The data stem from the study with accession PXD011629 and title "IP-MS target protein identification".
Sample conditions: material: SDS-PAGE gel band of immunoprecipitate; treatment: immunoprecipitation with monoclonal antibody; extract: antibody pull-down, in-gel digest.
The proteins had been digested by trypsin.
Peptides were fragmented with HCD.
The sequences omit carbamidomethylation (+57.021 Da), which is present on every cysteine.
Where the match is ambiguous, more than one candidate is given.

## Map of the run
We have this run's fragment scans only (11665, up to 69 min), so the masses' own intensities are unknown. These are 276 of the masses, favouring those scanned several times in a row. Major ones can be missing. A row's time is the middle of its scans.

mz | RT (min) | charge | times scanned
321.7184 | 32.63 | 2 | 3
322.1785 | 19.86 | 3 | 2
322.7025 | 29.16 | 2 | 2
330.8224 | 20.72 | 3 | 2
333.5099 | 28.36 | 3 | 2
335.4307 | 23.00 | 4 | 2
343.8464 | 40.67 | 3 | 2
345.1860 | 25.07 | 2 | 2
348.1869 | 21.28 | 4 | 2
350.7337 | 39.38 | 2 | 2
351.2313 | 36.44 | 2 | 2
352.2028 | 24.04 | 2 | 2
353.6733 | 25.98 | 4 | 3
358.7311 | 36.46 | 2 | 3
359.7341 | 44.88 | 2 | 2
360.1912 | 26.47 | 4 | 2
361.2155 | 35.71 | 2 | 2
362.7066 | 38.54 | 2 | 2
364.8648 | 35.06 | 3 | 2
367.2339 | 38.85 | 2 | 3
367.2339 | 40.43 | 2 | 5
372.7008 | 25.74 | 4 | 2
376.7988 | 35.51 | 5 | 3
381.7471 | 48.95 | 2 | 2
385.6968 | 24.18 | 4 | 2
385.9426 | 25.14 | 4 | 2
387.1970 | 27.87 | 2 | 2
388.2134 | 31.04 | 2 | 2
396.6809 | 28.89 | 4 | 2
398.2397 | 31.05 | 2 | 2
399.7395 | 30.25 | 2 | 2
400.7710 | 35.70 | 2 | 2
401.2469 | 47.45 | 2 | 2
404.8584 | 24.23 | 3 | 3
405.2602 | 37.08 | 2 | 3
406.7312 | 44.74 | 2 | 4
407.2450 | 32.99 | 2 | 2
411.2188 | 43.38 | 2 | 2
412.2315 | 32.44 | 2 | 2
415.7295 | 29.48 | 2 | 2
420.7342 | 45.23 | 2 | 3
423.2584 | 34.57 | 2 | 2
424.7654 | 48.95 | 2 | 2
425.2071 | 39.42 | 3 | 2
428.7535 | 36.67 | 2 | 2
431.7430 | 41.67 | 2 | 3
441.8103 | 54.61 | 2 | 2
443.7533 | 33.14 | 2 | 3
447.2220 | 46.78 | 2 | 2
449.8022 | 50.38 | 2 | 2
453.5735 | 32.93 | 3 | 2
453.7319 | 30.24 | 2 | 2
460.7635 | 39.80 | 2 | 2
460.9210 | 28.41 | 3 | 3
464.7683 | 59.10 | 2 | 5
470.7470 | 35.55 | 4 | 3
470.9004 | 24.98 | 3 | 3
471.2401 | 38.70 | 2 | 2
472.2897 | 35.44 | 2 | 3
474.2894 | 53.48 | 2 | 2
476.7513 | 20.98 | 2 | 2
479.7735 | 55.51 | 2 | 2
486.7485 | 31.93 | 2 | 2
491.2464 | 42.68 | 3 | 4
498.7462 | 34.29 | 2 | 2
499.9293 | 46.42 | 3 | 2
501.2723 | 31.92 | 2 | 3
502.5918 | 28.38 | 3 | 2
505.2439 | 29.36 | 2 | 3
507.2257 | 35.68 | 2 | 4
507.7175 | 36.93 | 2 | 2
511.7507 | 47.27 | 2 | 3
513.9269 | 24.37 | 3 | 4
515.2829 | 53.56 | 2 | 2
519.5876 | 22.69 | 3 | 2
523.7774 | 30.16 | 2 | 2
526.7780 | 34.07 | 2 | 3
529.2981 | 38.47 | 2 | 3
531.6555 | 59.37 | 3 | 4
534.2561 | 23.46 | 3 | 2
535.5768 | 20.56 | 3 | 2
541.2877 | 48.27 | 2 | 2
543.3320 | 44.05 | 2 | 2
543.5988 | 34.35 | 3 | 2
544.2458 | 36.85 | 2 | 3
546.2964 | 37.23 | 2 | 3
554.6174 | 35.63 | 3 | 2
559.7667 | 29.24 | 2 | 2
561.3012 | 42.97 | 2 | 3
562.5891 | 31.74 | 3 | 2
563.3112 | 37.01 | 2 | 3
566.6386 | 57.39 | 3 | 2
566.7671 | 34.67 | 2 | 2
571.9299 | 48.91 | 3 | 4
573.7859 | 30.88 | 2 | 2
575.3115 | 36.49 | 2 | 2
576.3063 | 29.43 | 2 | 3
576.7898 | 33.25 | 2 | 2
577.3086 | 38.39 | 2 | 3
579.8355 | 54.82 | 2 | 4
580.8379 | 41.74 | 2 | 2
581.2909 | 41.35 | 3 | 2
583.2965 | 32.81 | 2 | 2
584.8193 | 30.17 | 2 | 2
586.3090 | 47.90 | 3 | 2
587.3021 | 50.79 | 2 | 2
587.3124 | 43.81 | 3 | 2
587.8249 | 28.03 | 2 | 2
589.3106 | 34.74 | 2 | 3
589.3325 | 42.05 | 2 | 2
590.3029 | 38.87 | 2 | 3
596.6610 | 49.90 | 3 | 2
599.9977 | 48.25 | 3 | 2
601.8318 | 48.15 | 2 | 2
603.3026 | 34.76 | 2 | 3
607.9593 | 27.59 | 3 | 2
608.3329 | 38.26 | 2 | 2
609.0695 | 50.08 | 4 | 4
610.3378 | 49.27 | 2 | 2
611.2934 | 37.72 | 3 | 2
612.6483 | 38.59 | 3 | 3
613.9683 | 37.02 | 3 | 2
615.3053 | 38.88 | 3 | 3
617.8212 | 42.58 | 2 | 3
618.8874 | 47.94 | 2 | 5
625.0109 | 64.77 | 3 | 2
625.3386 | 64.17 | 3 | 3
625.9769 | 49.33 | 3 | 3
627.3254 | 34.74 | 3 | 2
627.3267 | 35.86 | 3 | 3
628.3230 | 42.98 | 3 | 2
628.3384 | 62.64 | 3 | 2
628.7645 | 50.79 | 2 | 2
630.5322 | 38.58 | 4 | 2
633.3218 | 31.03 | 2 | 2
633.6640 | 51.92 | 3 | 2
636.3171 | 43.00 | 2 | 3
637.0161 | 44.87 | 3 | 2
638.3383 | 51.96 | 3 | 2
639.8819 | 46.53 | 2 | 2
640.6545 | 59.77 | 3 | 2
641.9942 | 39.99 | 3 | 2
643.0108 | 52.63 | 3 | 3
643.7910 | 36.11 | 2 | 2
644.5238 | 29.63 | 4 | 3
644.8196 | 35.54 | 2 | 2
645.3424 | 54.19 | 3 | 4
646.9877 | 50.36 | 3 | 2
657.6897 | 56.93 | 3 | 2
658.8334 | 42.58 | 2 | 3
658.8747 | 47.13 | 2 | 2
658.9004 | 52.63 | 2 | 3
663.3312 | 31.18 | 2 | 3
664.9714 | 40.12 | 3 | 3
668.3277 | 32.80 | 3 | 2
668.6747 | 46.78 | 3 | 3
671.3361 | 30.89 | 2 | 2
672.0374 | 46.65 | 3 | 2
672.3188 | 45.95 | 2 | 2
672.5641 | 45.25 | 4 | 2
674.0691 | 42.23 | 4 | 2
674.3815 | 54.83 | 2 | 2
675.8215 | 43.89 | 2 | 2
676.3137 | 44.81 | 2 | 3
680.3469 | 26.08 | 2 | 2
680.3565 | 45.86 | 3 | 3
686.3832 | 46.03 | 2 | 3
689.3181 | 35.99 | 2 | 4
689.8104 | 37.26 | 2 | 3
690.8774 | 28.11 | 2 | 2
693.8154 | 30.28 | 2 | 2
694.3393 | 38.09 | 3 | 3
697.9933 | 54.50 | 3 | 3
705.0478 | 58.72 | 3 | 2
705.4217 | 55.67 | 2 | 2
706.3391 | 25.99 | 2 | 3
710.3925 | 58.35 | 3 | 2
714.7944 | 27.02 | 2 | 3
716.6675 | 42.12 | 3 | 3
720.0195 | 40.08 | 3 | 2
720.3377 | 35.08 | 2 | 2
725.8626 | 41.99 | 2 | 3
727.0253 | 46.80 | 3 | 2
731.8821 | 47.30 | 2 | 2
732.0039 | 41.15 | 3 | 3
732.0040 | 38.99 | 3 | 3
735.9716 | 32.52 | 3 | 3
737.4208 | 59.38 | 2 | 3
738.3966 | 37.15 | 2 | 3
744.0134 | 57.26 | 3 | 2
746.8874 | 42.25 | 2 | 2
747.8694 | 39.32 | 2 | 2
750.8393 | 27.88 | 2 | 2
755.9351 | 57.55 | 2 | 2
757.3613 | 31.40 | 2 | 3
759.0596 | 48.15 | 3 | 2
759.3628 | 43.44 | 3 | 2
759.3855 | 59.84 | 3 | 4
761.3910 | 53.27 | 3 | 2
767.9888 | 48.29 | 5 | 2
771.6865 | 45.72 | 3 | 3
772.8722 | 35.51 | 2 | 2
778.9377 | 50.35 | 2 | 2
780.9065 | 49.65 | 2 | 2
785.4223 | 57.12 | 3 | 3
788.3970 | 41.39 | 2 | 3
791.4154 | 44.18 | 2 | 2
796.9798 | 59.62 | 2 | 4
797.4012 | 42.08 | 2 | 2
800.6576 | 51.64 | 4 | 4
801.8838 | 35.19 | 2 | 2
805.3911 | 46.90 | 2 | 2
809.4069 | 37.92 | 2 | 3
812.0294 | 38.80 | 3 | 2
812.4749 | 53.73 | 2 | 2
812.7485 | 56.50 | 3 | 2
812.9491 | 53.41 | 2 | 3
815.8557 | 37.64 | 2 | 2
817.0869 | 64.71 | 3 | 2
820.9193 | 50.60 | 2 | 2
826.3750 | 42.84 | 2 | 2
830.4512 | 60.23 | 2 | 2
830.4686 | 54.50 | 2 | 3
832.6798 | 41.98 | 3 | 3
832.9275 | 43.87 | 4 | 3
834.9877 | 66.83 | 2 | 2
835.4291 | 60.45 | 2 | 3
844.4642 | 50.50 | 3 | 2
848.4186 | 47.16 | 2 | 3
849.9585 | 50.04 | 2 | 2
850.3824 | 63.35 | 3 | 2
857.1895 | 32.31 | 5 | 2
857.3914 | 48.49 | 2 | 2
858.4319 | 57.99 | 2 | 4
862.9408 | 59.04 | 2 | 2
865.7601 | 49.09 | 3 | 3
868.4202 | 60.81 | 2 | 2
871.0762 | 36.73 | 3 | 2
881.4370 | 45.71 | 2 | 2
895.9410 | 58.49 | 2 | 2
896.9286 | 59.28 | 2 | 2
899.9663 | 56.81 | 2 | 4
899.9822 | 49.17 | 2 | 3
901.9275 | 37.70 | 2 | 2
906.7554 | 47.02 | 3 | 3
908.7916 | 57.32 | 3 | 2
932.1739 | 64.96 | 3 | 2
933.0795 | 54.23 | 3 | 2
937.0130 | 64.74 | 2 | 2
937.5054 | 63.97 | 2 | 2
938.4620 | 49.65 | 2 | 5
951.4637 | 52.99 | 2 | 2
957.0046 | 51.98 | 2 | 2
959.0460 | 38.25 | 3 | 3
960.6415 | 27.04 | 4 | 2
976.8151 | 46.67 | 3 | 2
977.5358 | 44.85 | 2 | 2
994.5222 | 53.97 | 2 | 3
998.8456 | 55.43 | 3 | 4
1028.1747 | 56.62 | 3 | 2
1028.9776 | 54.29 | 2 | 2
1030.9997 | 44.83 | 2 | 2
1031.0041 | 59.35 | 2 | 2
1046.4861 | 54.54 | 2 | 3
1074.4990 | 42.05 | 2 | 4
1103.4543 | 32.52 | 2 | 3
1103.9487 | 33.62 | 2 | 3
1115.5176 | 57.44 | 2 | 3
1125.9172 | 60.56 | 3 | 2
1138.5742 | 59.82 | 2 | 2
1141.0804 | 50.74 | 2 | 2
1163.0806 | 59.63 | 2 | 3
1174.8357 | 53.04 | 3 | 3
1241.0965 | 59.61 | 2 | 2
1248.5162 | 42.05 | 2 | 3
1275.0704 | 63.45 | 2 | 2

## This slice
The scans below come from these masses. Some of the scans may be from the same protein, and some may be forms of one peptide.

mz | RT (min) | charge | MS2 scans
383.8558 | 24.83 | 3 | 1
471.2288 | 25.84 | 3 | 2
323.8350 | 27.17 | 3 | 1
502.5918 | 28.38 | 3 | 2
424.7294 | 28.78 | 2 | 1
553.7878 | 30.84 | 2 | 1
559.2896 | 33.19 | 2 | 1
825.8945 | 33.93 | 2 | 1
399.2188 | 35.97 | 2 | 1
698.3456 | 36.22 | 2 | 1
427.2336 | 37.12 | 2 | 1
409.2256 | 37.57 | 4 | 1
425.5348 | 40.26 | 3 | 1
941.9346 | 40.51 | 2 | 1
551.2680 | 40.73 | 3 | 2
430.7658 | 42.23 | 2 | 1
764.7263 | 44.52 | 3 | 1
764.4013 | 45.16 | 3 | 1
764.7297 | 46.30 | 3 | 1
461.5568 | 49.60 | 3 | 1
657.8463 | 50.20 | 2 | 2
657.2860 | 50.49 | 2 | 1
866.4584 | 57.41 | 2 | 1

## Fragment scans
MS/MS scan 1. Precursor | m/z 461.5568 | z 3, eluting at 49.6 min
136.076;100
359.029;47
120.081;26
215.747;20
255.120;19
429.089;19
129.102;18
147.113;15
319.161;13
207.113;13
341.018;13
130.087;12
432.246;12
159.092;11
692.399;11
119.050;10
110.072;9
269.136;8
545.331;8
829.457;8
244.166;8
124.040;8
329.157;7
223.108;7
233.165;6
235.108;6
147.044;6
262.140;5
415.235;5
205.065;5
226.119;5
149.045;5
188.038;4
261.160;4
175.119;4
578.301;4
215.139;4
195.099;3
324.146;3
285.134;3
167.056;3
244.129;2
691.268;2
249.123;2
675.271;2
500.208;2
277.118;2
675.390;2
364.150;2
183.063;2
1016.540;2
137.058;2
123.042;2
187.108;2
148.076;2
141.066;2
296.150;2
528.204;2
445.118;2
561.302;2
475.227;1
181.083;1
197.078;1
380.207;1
Plausible peptides:
1. YGM(+15.99)WHFLLGDK: almost certain
From: NADH dehydrogenase [ubiquinone] 1 alpha subcomplex subunit 10, mitochondrial (NDUFA10, O95299, Homo sapiens)
Ions assigned: 110.072 immonium H; 120.081 immonium F; 129.102 y1-H2O; 130.087 y1-NH3; 136.076 immonium Y; 147.113 y1; 159.092 immonium W; 205.065 int. GM(+15.99); 233.165 int. FL-CO; 244.129 y2-H2O; 261.160 int. FL; 262.140 y2; 285.134 int. HF; 296.150 int. WH-CO; 319.161 y3; 324.146 int. WH; 415.235 y7^2; 432.246 y4; 528.204 int. GM(+15.99)WH; 545.331 y5; 691.268 b5; 692.399 y6; 829.457 y7

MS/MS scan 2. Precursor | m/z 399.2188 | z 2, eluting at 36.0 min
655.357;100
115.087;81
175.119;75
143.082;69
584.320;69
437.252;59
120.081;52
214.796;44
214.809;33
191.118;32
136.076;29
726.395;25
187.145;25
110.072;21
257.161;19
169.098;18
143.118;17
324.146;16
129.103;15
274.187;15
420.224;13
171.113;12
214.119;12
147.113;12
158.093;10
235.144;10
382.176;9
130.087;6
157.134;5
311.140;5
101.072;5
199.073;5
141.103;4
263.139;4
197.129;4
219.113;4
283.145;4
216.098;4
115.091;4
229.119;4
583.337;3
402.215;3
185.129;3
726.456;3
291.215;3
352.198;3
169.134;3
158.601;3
Plausible peptides:
1. AAAFYVR: almost certain
From: MAU2 chromatid cohesion factor homolog (MAU2, Q9Y6X3, Homo sapiens)
Ions assigned: 115.087 a2; 120.081 immonium F; 136.076 immonium Y; 143.082 b2; 158.093 y1-NH3; 175.119 y1; 191.118 int. AF-CO; 214.119 b3; 219.113 int. AF; 235.144 int. YV-CO; 257.161 y2-NH3; 263.139 int. YV; 274.187 y2; 283.145 int. FY-CO; 311.140 int. FY; 382.176 int. AFY; 420.224 y3-NH3; 437.252 y3; 584.320 y4; 655.357 y5; 726.395 y6

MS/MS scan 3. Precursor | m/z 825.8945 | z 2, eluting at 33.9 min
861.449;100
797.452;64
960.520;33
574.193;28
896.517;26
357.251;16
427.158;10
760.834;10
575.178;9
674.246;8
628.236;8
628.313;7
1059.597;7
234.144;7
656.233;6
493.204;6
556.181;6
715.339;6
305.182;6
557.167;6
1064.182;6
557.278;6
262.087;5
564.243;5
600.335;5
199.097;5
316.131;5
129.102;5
Plausible peptides:
1. ESNNM(+15.99)VVPAM(+15.99)QLASK: highly likely
From: MAU2 chromatid cohesion factor homolog (MAU2, Q9Y6X3, Homo sapiens)
Ions assigned: 129.102 y1-H2O; 234.144 y2; 262.087 int. NM(+15.99); 305.182 y3; 316.131 int. PAM(+15.99); 427.158 b4-H2O; 557.278 int. PAM(+15.99)QL; 574.193 b5-H2O; 575.178 b5-NH3; 628.313 int. PAM(+15.99)QLA; 674.246 b6-NH3; 797.452 y8-CH4SO; 861.449 y8; 896.517 y9-CH4SO; 960.520 y9; 1059.597 y10

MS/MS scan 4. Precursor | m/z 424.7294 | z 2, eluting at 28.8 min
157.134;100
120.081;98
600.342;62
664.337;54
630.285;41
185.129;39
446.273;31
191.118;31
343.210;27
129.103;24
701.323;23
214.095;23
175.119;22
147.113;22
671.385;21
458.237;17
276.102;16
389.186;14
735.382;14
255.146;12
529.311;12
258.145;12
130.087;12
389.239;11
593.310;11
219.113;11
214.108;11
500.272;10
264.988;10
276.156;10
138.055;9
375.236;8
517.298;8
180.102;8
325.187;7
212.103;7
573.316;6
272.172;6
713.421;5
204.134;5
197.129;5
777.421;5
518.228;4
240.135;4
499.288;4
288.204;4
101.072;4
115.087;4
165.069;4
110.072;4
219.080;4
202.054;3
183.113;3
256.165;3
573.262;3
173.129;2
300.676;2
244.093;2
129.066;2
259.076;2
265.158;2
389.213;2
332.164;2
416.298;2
Plausible peptides:
1. ALM(+15.99)QLEK: almost certain
From: MAU2 chromatid cohesion factor homolog (MAU2, Q9Y6X3, Homo sapiens)
Ions assigned: 101.072 immonium Q; 129.103 y1-H2O; 130.087 y1-NH3; 147.113 y1; 157.134 a2; 185.129 b2; 258.145 y2-H2O; 276.156 y2; 332.164 b3; 389.186 int. LM(+15.99)Q; 389.213 y6^2; 389.239 y3; 499.288 y4-H2O; 500.272 y4-NH3; 517.298 y4; 518.228 int. M(+15.99)QLE; 664.337 y5; 713.421 y6-CH4SO; 777.421 y6

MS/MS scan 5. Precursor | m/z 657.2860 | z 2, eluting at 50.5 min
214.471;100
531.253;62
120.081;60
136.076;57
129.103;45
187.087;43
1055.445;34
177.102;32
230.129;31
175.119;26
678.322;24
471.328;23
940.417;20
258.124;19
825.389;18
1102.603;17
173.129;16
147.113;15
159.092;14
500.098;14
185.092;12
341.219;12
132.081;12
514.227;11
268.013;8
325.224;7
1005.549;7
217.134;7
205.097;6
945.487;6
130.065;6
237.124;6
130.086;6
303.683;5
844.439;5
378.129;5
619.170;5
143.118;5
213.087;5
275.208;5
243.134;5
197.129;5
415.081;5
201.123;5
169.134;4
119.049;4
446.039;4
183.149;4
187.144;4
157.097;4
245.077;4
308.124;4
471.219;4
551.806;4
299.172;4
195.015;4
Plausible peptides: no reliable match

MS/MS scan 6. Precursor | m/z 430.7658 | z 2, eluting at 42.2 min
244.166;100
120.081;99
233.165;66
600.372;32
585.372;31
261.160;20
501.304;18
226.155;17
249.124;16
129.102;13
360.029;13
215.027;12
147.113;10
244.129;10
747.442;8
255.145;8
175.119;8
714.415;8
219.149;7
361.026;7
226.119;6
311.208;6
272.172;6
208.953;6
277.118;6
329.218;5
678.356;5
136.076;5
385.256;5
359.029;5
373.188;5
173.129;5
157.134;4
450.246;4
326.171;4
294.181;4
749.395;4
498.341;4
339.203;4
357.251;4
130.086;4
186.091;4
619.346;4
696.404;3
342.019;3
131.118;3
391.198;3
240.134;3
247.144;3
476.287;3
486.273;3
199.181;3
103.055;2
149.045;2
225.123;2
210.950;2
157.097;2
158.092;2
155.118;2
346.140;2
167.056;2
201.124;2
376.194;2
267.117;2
Plausible peptides:
1. LFVGSIPK: almost certain
From: Heterogeneous nuclear ribonucleoprotein Q (SYNCRIP, O60506, Homo sapiens) (or a close relative)
Ions assigned: 120.081 immonium F; 129.102 y1-H2O; 130.086 y1-NH3; 147.113 y1; 157.097 int. VG; 173.129 int. SI-CO; 201.124 int. SI; 219.149 int. FV-CO; 226.119 int. VGS-H2O; 226.155 y2-H2O; 233.165 a2; 244.129 int. VGS; 244.166 y2; 247.144 int. FV; 261.160 b2; 357.251 y3; 391.198 int. FVGS; 486.273 b5-H2O; 501.304 y5; 600.372 y6; 696.404 b7-H2O; 714.415 b7; 747.442 y7

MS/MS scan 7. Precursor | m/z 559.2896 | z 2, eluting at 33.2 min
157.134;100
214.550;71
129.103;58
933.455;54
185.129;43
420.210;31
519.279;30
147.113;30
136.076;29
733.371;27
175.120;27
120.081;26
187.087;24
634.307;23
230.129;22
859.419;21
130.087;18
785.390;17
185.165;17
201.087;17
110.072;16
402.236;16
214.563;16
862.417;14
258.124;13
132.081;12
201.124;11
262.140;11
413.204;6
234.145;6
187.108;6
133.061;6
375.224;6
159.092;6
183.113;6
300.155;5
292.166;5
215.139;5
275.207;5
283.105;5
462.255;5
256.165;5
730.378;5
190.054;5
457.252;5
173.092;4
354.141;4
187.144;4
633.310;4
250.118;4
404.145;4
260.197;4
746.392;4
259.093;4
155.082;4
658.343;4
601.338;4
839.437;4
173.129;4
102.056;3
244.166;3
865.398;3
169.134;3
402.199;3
Plausible peptides:
1. AIAEVDVGTDK: almost certain
From: DNA-directed RNA polymerase II subunit GRINL1A (POLR2M, P0CAP2, Homo sapiens)
Ions assigned: 102.056 immonium E; 129.103 y1-H2O; 130.087 y1-NH3; 147.113 y1; 157.134 a2; 173.092 int. AE-CO; 185.129 b2; 201.087 int. AE; 256.165 b3; 262.140 y2; 300.155 int. AEV; 402.199 y4-H2O; 420.210 y4; 519.279 y5; 634.307 y6; 733.371 y7; 862.417 y8; 933.455 y9

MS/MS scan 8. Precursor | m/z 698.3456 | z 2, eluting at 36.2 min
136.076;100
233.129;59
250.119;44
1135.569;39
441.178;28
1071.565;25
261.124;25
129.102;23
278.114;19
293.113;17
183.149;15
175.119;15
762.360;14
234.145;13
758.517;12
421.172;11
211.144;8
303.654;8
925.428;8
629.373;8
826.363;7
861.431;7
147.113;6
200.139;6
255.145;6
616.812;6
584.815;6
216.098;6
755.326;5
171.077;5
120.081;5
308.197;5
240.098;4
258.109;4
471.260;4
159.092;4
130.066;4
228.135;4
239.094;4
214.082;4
Plausible peptides:
1. YPPIVASM(+15.99)TADSK: almost certain
From: Large ribosomal subunit protein mL65 (MRPS30, Q9NP92, Homo sapiens)
Ions assigned: 129.102 y1-H2O; 136.076 immonium Y; 147.113 y1; 183.149 int. PI-CO; 211.144 int. PI; 233.129 a2; 234.145 y2; 261.124 b2; 308.197 int. PPI; 471.260 b4; 584.815 y12-CH4SO^2; 616.812 y12^2; 755.326 y7; 762.360 y8-CH4SO; 826.363 y8; 861.431 y9-CH4SO; 925.428 y9; 1071.565 y11-CH4SO; 1135.569 y11

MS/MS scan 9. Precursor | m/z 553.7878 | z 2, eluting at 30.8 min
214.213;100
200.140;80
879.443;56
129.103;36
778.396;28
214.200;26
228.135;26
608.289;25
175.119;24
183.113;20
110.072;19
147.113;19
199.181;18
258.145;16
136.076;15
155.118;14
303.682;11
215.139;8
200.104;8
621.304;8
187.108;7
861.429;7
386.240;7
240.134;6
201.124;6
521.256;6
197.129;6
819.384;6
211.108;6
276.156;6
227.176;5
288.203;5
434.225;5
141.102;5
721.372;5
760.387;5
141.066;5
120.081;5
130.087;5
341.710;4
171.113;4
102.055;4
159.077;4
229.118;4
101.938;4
Plausible peptides:
1. NLTGLSSGTEK: almost certain
From: DNA-directed RNA polymerase II subunit GRINL1A (POLR2M, P0CAP2, Homo sapiens)
Ions assigned: 102.055 immonium E; 129.103 y1-H2O; 130.087 y1-NH3; 141.066 int. TG-H2O; 147.113 y1; 159.077 int. TG; 171.113 int. GL; 183.113 int. LS-H2O; 197.129 int. LT-H2O; 200.140 a2; 201.124 int. LS; 211.108 b2-NH3; 215.139 int. LT; 228.135 b2; 258.145 y2-H2O; 276.156 y2; 434.225 y4; 521.256 y5; 608.289 y6; 721.372 y7; 760.387 y8-H2O; 778.396 y8; 861.429 y9-H2O; 879.443 y9

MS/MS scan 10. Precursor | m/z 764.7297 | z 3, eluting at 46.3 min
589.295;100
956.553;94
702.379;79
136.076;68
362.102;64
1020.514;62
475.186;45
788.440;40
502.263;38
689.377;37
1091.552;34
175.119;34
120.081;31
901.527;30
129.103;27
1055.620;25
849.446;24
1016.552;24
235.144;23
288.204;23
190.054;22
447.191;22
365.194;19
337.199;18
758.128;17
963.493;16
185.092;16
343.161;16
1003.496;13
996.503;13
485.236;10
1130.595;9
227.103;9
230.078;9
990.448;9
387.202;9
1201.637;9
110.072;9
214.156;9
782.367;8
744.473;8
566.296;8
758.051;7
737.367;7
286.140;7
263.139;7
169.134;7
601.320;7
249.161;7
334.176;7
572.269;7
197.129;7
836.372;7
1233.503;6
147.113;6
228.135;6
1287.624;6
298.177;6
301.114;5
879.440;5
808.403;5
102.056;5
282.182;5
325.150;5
Plausible peptides:
1. VAGHPNIVIN(+0.98)NAAGNFISPTER: highly likely
From: 2,4-dienoyl-CoA reductase [(3E)-enoyl-CoA-producing], mitochondrial (DECR1, Q16698, Homo sapiens)
Ions assigned: 102.056 immonium E; 110.072 immonium H; 120.081 immonium F; 175.119 y1; 185.092 int. SP; 228.135 b3; 230.078 int. N(+0.98)N; 286.140 int. SPT; 298.177 int. ISP; 301.114 int. N(+0.98)NA; 337.199 a4; 343.161 int. IN(+0.98)N; 365.194 b4; 387.202 y3-H2O; 485.236 y4-NH3; 502.263 y4; 572.269 y5-NH3; 589.295 y5; 601.320 b12^2; 689.377 b7; 702.379 y6; 788.440 b8; 849.446 y7; 901.527 b9; 963.493 y8; 1003.496 y9-NH3; 1016.552 b10; 1020.514 y9; 1091.552 y10; 1130.595 b11; 1201.637 b12

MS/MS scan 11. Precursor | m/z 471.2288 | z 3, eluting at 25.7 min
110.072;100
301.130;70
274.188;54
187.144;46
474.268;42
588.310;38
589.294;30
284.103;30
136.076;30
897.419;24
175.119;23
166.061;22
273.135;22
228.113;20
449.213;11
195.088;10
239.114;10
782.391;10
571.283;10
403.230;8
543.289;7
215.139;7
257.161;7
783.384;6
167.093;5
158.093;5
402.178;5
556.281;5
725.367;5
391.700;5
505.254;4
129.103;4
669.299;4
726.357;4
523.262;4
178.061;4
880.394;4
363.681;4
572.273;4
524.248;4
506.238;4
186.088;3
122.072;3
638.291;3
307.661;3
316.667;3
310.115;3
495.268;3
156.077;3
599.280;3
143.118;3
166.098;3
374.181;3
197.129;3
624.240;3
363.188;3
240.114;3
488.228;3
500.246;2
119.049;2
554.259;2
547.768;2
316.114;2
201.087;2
Plausible peptides: unassigned
A peptide near this m/z would explain some peaks: YHTINGHNAEVR (3+), giving 175.119 y1; 274.188 y2; 301.130 b2; 402.178 b3; 403.230 y3; 474.268 y4; 588.310 y5; 725.367 y6; 782.391 y7

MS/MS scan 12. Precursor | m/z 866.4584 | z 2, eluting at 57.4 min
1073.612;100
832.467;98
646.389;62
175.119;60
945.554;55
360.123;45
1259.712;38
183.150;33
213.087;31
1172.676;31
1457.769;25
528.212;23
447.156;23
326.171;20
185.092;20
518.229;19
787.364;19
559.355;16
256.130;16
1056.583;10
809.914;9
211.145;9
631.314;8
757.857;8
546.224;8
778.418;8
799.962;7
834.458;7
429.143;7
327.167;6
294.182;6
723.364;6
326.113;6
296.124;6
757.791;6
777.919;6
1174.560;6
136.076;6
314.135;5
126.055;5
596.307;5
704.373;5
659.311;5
Plausible peptides:
1. IPDM(+15.99)SVQLWSSALLR: almost certain
From: MAU2 chromatid cohesion factor homolog (MAU2, Q9Y6X3, Homo sapiens)
Ions assigned: 175.119 y1; 183.150 a2; 185.092 int. PD-CO; 211.145 b2; 213.087 int. PD; 326.171 b3; 360.123 int. PDM(+15.99); 447.156 int. PDM(+15.99)S; 546.224 int. PDM(+15.99)SV; 559.355 y5; 631.314 a6; 646.389 y6; 659.311 b6; 723.364 b7-CH4SO; 777.919 y14-CH4SO^2; 778.418 y14-CH4SO^2 iso1; 787.364 b7; 809.914 y14^2; 832.467 y7; 834.458 parent-CH4SO^2; 945.554 y8; 1056.583 y9-NH3; 1073.612 y9; 1172.676 y10; 1259.712 y11; 1457.769 y13-CH4SO

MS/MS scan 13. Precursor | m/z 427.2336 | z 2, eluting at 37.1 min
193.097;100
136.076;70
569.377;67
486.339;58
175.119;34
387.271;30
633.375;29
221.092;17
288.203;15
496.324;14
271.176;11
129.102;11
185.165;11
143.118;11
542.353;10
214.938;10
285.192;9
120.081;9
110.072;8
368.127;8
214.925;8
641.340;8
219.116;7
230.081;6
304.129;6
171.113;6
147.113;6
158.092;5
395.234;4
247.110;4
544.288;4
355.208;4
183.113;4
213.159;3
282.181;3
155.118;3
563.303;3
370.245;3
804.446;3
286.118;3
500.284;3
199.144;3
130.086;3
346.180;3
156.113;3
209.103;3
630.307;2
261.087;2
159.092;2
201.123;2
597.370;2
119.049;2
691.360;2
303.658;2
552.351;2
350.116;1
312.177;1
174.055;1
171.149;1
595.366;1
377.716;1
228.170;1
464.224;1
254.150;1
Plausible peptides:
1. GYM(+15.99)VVLR: almost certain
From: Cytochrome b-245 chaperone 1 (CYBC1, Q9BQA9, Homo sapiens)
Ions assigned: 136.076 immonium Y; 158.092 y1-NH3; 171.149 int. VV-CO; 175.119 y1; 185.165 int. VL-CO; 193.097 a2; 199.144 int. VV; 213.159 int. VL; 219.116 int. M(+15.99)V-CO; 221.092 b2; 247.110 int. M(+15.99)V; 271.176 y2-NH3; 288.203 y2; 304.129 b3-CH4SO; 346.180 int. M(+15.99)VV; 350.116 b3-H2O; 368.127 b3; 370.245 y3-NH3; 387.271 y3; 395.234 parent-CH4SO^2; 486.339 y4; 569.377 y5-CH4SO; 633.375 y5

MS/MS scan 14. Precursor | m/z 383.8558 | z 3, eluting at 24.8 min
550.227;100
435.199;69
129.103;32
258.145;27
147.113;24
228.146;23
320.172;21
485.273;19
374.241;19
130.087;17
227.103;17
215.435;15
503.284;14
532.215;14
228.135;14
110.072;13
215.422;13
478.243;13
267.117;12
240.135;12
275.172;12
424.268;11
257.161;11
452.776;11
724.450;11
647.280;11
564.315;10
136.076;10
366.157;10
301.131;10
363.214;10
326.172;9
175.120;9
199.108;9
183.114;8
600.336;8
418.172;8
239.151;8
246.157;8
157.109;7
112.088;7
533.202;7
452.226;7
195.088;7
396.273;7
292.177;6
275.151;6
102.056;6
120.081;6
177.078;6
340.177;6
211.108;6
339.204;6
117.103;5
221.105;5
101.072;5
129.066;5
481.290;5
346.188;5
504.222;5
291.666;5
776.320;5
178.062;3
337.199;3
Plausible peptides:
1. RYDDPEVQK: almost certain
From: Stress-70 protein, mitochondrial (HSPA9, P38646, Homo sapiens)
Ions assigned: 101.072 immonium Q; 102.056 immonium E; 112.088 immonium R-NH3; 129.103 y1-H2O; 130.087 y1-NH3; 136.076 immonium Y; 147.113 y1; 199.108 int. PE-CO; 227.103 int. PE; 228.135 int. VQ; 257.161 y2-H2O; 258.145 y2-NH3; 275.172 y2; 291.666 y5-H2O^2; 292.177 a2; 320.172 b2; 326.172 int. PEV; 374.241 y3; 418.172 b3-NH3; 435.199 b3; 485.273 y4-H2O; 503.284 y4; 532.215 b4-H2O; 533.202 b4-NH3; 550.227 b4; 600.336 y5; 647.280 b5; 776.320 b6

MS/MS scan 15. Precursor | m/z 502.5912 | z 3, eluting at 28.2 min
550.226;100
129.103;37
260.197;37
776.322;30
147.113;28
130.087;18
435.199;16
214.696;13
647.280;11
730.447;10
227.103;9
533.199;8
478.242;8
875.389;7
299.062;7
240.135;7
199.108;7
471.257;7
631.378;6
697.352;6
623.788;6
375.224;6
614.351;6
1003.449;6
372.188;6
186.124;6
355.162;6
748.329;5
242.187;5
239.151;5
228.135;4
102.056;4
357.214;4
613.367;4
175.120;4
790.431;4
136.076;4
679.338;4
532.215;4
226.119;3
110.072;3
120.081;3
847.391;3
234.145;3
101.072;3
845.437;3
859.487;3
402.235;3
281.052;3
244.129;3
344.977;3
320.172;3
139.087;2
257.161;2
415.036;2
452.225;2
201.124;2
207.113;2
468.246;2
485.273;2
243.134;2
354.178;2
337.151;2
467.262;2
Relative to scan 14, this peptide measures about 356.21 Da heavier. The peaks in common include that scan's b2, b3, b4, b5, b6 and y1. Shifted by that mass: scan 14's y2 to 631.378 (y5 here), y3 to 730.447 (y6 here), y4 to 859.487 (y7 here).
Plausible peptides:
1. RYDDPEVQKDIK: almost certain
From: Stress-70 protein, mitochondrial (HSPA9, P38646, Homo sapiens)
Ions assigned: 101.072 immonium Q; 102.056 immonium E; 129.103 y1-H2O; 130.087 y1-NH3; 136.076 immonium Y; 147.113 y1; 199.108 int. PE-CO; 227.103 int. PE; 228.135 int. VQ; 242.187 y2-H2O; 244.129 int. KD; 257.161 int. QK; 260.197 y2; 320.172 b2; 357.214 y3-H2O; 372.188 int. QKD; 375.224 y3; 435.199 b3; 471.257 int. VQKD; 485.273 int. EVQK; 532.215 b4-H2O; 533.199 b4-NH3; 550.226 b4; 613.367 y5-H2O; 614.351 y5-NH3; 623.788 b10^2; 631.378 y5; 647.280 b5; 697.352 int. PEVQKD; 730.447 y6; 748.329 a6; 776.322 b6; 847.391 a7; 859.487 y7; 875.389 b7; 1003.449 b8

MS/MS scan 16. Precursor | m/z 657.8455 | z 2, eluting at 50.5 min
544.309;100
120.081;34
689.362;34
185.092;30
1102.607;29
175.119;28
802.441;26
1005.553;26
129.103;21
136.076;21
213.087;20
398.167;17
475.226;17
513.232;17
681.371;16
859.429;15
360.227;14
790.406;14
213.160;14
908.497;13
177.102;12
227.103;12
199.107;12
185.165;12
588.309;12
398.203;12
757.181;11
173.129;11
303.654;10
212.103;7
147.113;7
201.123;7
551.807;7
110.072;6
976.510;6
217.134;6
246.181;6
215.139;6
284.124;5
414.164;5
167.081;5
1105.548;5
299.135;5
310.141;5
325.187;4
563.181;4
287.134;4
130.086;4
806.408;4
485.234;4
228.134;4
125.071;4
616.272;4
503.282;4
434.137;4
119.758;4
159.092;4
Plausible peptides:
1. DPPPNLPYFVR: almost certain
From: Large ribosomal subunit protein mL49 (MRPL49, Q13405, Homo sapiens)
Ions assigned: 120.081 immonium F; 136.076 immonium Y; 175.119 y1; 185.092 a2; 213.087 b2; 310.141 b3; 325.187 int. PNL; 503.282 y8^2; 551.807 y9^2; 681.371 y5; 908.497 y7; 1005.553 y8; 1102.607 y9

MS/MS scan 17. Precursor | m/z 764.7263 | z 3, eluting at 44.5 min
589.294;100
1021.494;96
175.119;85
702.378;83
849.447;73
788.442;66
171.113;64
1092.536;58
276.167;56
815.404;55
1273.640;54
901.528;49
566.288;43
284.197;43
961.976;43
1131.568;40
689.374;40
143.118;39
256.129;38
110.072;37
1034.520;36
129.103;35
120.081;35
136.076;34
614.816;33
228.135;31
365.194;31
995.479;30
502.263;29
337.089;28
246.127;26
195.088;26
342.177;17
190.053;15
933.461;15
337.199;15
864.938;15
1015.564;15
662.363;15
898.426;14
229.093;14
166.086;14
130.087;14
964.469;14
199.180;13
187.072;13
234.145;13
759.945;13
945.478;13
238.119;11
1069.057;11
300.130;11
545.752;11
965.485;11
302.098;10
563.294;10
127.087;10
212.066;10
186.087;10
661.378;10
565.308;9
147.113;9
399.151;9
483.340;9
The same precursor as scan 10, but 2 min earlier. A modification may sit on another residue here, which would move the fragments between the two sites. The peaks in common include scan 10's b7, b8, b9, y1, y4, y5, y6 and y7.
Plausible peptides:
1. VAGHPNIVINNAAGN(+0.98)FISPTER: almost certain
From: 2,4-dienoyl-CoA reductase [(3E)-enoyl-CoA-producing], mitochondrial (DECR1, Q16698, Homo sapiens)
Ions assigned: 110.072 immonium H; 120.081 immonium F; 143.118 a2; 171.113 b2; 175.119 y1; 186.087 int. NA; 195.088 int. GH; 228.135 b3; 229.093 int. NN; 300.130 int. NNA; 337.199 a4; 342.177 int. INN; 365.194 b4; 502.263 y4; 565.308 b11^2; 589.294 y5; 661.378 a7; 689.374 b7; 702.378 y6; 788.442 b8; 849.447 y7; 901.528 b9; 964.469 y8; 1015.564 b10; 1021.494 y9; 1092.536 y10

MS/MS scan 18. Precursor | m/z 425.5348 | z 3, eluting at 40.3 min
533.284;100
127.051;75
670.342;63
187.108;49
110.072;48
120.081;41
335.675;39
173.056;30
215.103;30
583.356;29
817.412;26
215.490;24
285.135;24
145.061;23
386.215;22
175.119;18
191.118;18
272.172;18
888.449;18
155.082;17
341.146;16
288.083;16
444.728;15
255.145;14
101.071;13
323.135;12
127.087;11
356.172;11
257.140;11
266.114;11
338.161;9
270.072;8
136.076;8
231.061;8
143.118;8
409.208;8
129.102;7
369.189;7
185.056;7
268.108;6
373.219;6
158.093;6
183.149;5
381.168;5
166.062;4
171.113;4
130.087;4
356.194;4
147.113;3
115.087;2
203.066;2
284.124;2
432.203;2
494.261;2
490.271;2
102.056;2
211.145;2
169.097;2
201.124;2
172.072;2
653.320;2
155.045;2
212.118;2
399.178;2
Plausible peptides: unknown

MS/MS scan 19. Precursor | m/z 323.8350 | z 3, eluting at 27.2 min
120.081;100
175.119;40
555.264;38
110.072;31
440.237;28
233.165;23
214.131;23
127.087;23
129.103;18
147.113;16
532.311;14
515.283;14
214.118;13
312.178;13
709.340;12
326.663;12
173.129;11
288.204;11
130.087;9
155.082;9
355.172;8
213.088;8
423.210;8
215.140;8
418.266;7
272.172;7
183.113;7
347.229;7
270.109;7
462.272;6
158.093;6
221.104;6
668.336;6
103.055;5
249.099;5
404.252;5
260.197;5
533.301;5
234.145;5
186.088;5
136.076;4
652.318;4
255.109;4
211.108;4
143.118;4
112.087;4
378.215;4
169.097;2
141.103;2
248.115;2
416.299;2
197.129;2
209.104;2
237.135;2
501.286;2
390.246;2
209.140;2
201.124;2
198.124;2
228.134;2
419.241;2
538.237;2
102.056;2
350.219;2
Plausible peptides:
1. FIGPDQHR: almost certain
From: Small ribosomal subunit protein mS39 (PTCD3, Q96EY7, Homo sapiens)
Ions assigned: 110.072 immonium H; 112.087 immonium R-NH3; 120.081 immonium F; 127.087 int. GP-CO; 155.082 int. GP; 158.093 y1-NH3; 175.119 y1; 213.088 int. PD; 233.165 a2; 270.109 int. GPD; 312.178 y2; 326.663 y5^2; 355.172 y6^2; 423.210 y3-NH3; 440.237 y3; 538.237 y4-NH3; 555.264 y4; 652.318 y5; 709.340 y6

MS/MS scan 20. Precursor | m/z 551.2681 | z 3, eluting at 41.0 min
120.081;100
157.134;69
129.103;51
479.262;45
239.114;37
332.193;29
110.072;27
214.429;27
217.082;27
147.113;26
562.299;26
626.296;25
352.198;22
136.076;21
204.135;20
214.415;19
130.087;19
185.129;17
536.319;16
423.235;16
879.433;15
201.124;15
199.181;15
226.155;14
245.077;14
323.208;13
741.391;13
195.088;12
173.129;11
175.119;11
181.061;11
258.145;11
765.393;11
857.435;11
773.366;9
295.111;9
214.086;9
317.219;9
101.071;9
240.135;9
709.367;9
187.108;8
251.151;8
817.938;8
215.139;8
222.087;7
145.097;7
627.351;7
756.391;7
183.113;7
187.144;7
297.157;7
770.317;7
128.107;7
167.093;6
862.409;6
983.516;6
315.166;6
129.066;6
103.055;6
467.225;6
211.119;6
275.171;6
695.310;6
Plausible peptides:
1. AITHLNN(+0.98)NFM(+15.99)FGQK: about even
2. AITHLN(+0.98)NNFM(+15.99)FGQK: about even
3. AITHLNNN(+0.98)FM(+15.99)FGQK: less likely
From: Heterogeneous nuclear ribonucleoprotein L (HNRNPL, P14866, Homo sapiens)
Ions assigned (first sequence): 101.071 immonium Q; 110.072 immonium H; 120.081 immonium F; 129.103 y1-H2O; 130.087 y1-NH3; 147.113 y1; 157.134 a2; 185.129 b2; 187.144 int. IT-CO; 211.119 int. TH-CO; 215.139 int. IT; 239.114 int. TH; 240.135 y4^2; 251.151 int. HL; 258.145 y2-NH3; 275.171 y2; 295.111 int. FM(+15.99); 315.166 y3-NH3; 332.193 y3; 352.198 int. ITH; 423.235 b4; 479.262 y4; 536.319 b5; 562.299 y5-CH4SO; 626.296 y5; 709.367 y6-CH4SO; 765.393 b7; 773.366 y6; 862.409 b8-NH3; 879.433 b8

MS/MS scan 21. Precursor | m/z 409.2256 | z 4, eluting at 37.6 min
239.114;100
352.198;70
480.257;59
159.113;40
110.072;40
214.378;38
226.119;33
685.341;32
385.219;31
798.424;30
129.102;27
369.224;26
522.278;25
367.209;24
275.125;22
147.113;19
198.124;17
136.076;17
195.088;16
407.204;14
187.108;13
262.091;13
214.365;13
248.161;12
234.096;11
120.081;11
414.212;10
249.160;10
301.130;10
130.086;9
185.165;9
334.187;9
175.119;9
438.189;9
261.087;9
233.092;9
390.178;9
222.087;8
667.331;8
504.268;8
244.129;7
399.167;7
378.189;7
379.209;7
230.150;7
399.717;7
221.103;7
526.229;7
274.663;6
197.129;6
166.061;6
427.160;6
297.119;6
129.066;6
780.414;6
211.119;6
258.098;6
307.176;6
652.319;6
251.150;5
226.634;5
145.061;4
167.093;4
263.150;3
Plausible peptides:
1. THLQLGSVLYHHTK: almost certain
From: MAU2 chromatid cohesion factor homolog (MAU2, Q9Y6X3, Homo sapiens)
Ions assigned: 110.072 immonium H; 129.102 y1-H2O; 130.086 y1-NH3; 136.076 immonium Y; 145.061 int. GS; 147.113 y1; 159.113 int. SV-CO; 187.108 int. SV; 211.119 a2; 221.103 b2-H2O; 226.119 int. GSV-H2O; 230.150 y2-H2O; 239.114 b2; 244.129 int. GSV; 248.161 y2; 251.150 int. HL; 275.125 int. HH; 301.130 int. YH; 334.187 b3-H2O; 352.198 b3; 367.209 y3-H2O; 379.209 int. HLQ; 385.219 y3; 399.717 y6^2; 414.212 int. LYH; 438.189 int. YHH; 480.257 b4; 504.268 y4-H2O; 522.278 y4; 667.331 y5-H2O; 685.341 y5; 780.414 y6-H2O; 798.424 y6

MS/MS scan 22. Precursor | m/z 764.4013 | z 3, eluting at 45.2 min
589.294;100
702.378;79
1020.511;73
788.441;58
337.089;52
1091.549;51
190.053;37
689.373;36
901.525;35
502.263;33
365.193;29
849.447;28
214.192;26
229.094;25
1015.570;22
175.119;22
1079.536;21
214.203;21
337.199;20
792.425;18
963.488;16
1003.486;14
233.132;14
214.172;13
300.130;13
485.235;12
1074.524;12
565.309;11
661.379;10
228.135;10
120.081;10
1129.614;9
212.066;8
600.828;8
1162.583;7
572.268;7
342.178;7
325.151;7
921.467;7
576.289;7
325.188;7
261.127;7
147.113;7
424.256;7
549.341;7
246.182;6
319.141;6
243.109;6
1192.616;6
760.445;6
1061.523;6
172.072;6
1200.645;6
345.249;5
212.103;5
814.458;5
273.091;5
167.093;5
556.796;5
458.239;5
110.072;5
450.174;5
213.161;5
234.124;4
Against scan 17, the neutral mass is about 0.98 Da lighter. Shared peaks include that scan's b9, b10, b11^2, y1, y4, y5, y6 and y7. Shifted by that mass: scan 17's y8 to 963.488, y9 to 1020.511, y10 to 1091.549.
Plausible peptides:
1. VAGHPNIVINNAAGNFISPTER: almost certain
From: 2,4-dienoyl-CoA reductase [(3E)-enoyl-CoA-producing], mitochondrial (DECR1, Q16698, Homo sapiens)
Ions assigned: 110.072 immonium H; 120.081 immonium F; 172.072 int. GN; 175.119 y1; 212.103 int. PN; 213.161 int. IV; 228.135 b3; 229.094 int. NN; 243.109 int. AGN; 300.130 int. NNA; 319.141 int. GNF; 325.188 int. PNI; 337.199 a4; 342.178 int. INN; 365.193 b4; 424.256 int. PNIV; 485.235 y4-NH3; 502.263 y4; 556.796 b11-NH3^2; 565.309 b11^2; 572.268 y5-NH3; 576.289 b6; 589.294 y5; 600.828 b12^2; 661.379 a7; 689.373 b7; 702.378 y6; 760.445 a8; 788.441 b8; 849.447 y7; 901.525 b9; 963.488 y8; 1003.486 y9-NH3; 1015.570 b10; 1020.511 y9; 1074.524 y10-NH3; 1091.549 y10; 1129.614 b11; 1162.583 y11; 1200.645 b12

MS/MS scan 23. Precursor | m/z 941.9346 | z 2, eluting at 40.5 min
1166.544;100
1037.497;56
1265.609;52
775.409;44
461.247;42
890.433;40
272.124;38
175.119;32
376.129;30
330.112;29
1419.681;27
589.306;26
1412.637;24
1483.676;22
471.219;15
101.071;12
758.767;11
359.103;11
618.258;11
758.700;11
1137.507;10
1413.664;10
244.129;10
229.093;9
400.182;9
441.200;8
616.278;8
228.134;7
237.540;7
Plausible peptides:
1. N(+0.98)GVQAM(+15.99)VEFDSVQSAQR: highly likely
From: Heterogeneous nuclear ribonucleoprotein L (HNRNPL, P14866, Homo sapiens)
Ions assigned: 101.071 immonium Q; 175.119 y1; 228.134 int. VQ; 244.129 a3; 272.124 b3; 400.182 b4; 461.247 y4; 471.219 b5; 589.306 y5; 618.258 b6; 775.409 y7; 890.433 y8; 1037.497 y9; 1166.544 y10; 1265.609 y11; 1412.637 y12; 1419.681 y13-CH4SO; 1483.676 y13

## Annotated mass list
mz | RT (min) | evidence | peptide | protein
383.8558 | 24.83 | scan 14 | RYDDPEVQK | HSPA9
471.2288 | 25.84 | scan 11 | unknown | -
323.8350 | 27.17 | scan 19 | FIGPDQHR | PTCD3
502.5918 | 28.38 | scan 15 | RYDDPEVQKDIK | HSPA9
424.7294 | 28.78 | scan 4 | ALM(+15.99)QLEK | MAU2
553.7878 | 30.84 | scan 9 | NLTGLSSGTEK | POLR2M
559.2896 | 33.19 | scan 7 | AIAEVDVGTDK | POLR2M
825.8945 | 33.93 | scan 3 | ESNNM(+15.99)VVPAM(+15.99)QLASK | MAU2
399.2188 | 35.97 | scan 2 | AAAFYVR | MAU2
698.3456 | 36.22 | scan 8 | YPPIVASM(+15.99)TADSK | MRPS30
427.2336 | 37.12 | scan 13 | GYM(+15.99)VVLR | CYBC1
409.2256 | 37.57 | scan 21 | THLQLGSVLYHHTK | MAU2
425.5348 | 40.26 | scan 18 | unknown | -
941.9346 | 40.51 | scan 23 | N(+0.98)GVQAM(+15.99)VEFDSVQSAQR | HNRNPL
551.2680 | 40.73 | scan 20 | AITHLNN(+0.98)NFM(+15.99)FGQK (site uncertain) | HNRNPL
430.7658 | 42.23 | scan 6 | LFVGSIPK | SYNCRIP (or a close relative)
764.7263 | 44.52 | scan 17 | VAGHPNIVINNAAGN(+0.98)FISPTER | DECR1
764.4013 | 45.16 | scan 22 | VAGHPNIVINNAAGNFISPTER | DECR1
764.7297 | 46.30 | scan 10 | VAGHPNIVIN(+0.98)NAAGNFISPTER | DECR1
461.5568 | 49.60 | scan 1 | YGM(+15.99)WHFLLGDK | NDUFA10
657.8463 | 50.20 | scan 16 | DPPPNLPYFVR | MRPL49
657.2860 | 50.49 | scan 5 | unknown | -
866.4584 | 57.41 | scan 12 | IPDM(+15.99)SVQLWSSALLR | MAU2

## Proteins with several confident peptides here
- Scans 2, 3, 4, 12 and 21: 5 peptides of MAU2 chromatid cohesion factor homolog (MAU2, Q9Y6X3, Homo sapiens). These scans cover residues 67-80, 316-322, 459-465 and 517-546 of its 613 residues.
- Scans 7 and 9: 2 peptides of DNA-directed RNA polymerase II subunit GRINL1A (POLR2M, P0CAP2, Homo sapiens). These scans cover residues 88-98 and 217-227 of its 368 residues.
- Scans 14 and 15: 2 peptides of Stress-70 protein, mitochondrial (HSPA9, P38646, Homo sapiens). These scans cover residues 127-138 of its 679 residues.
- Scans 20 and 23: 2 peptides of Heterogeneous nuclear ribonucleoprotein L (HNRNPL, P14866, Homo sapiens). These scans cover residues 230-246 and 435-448 of its 589 residues.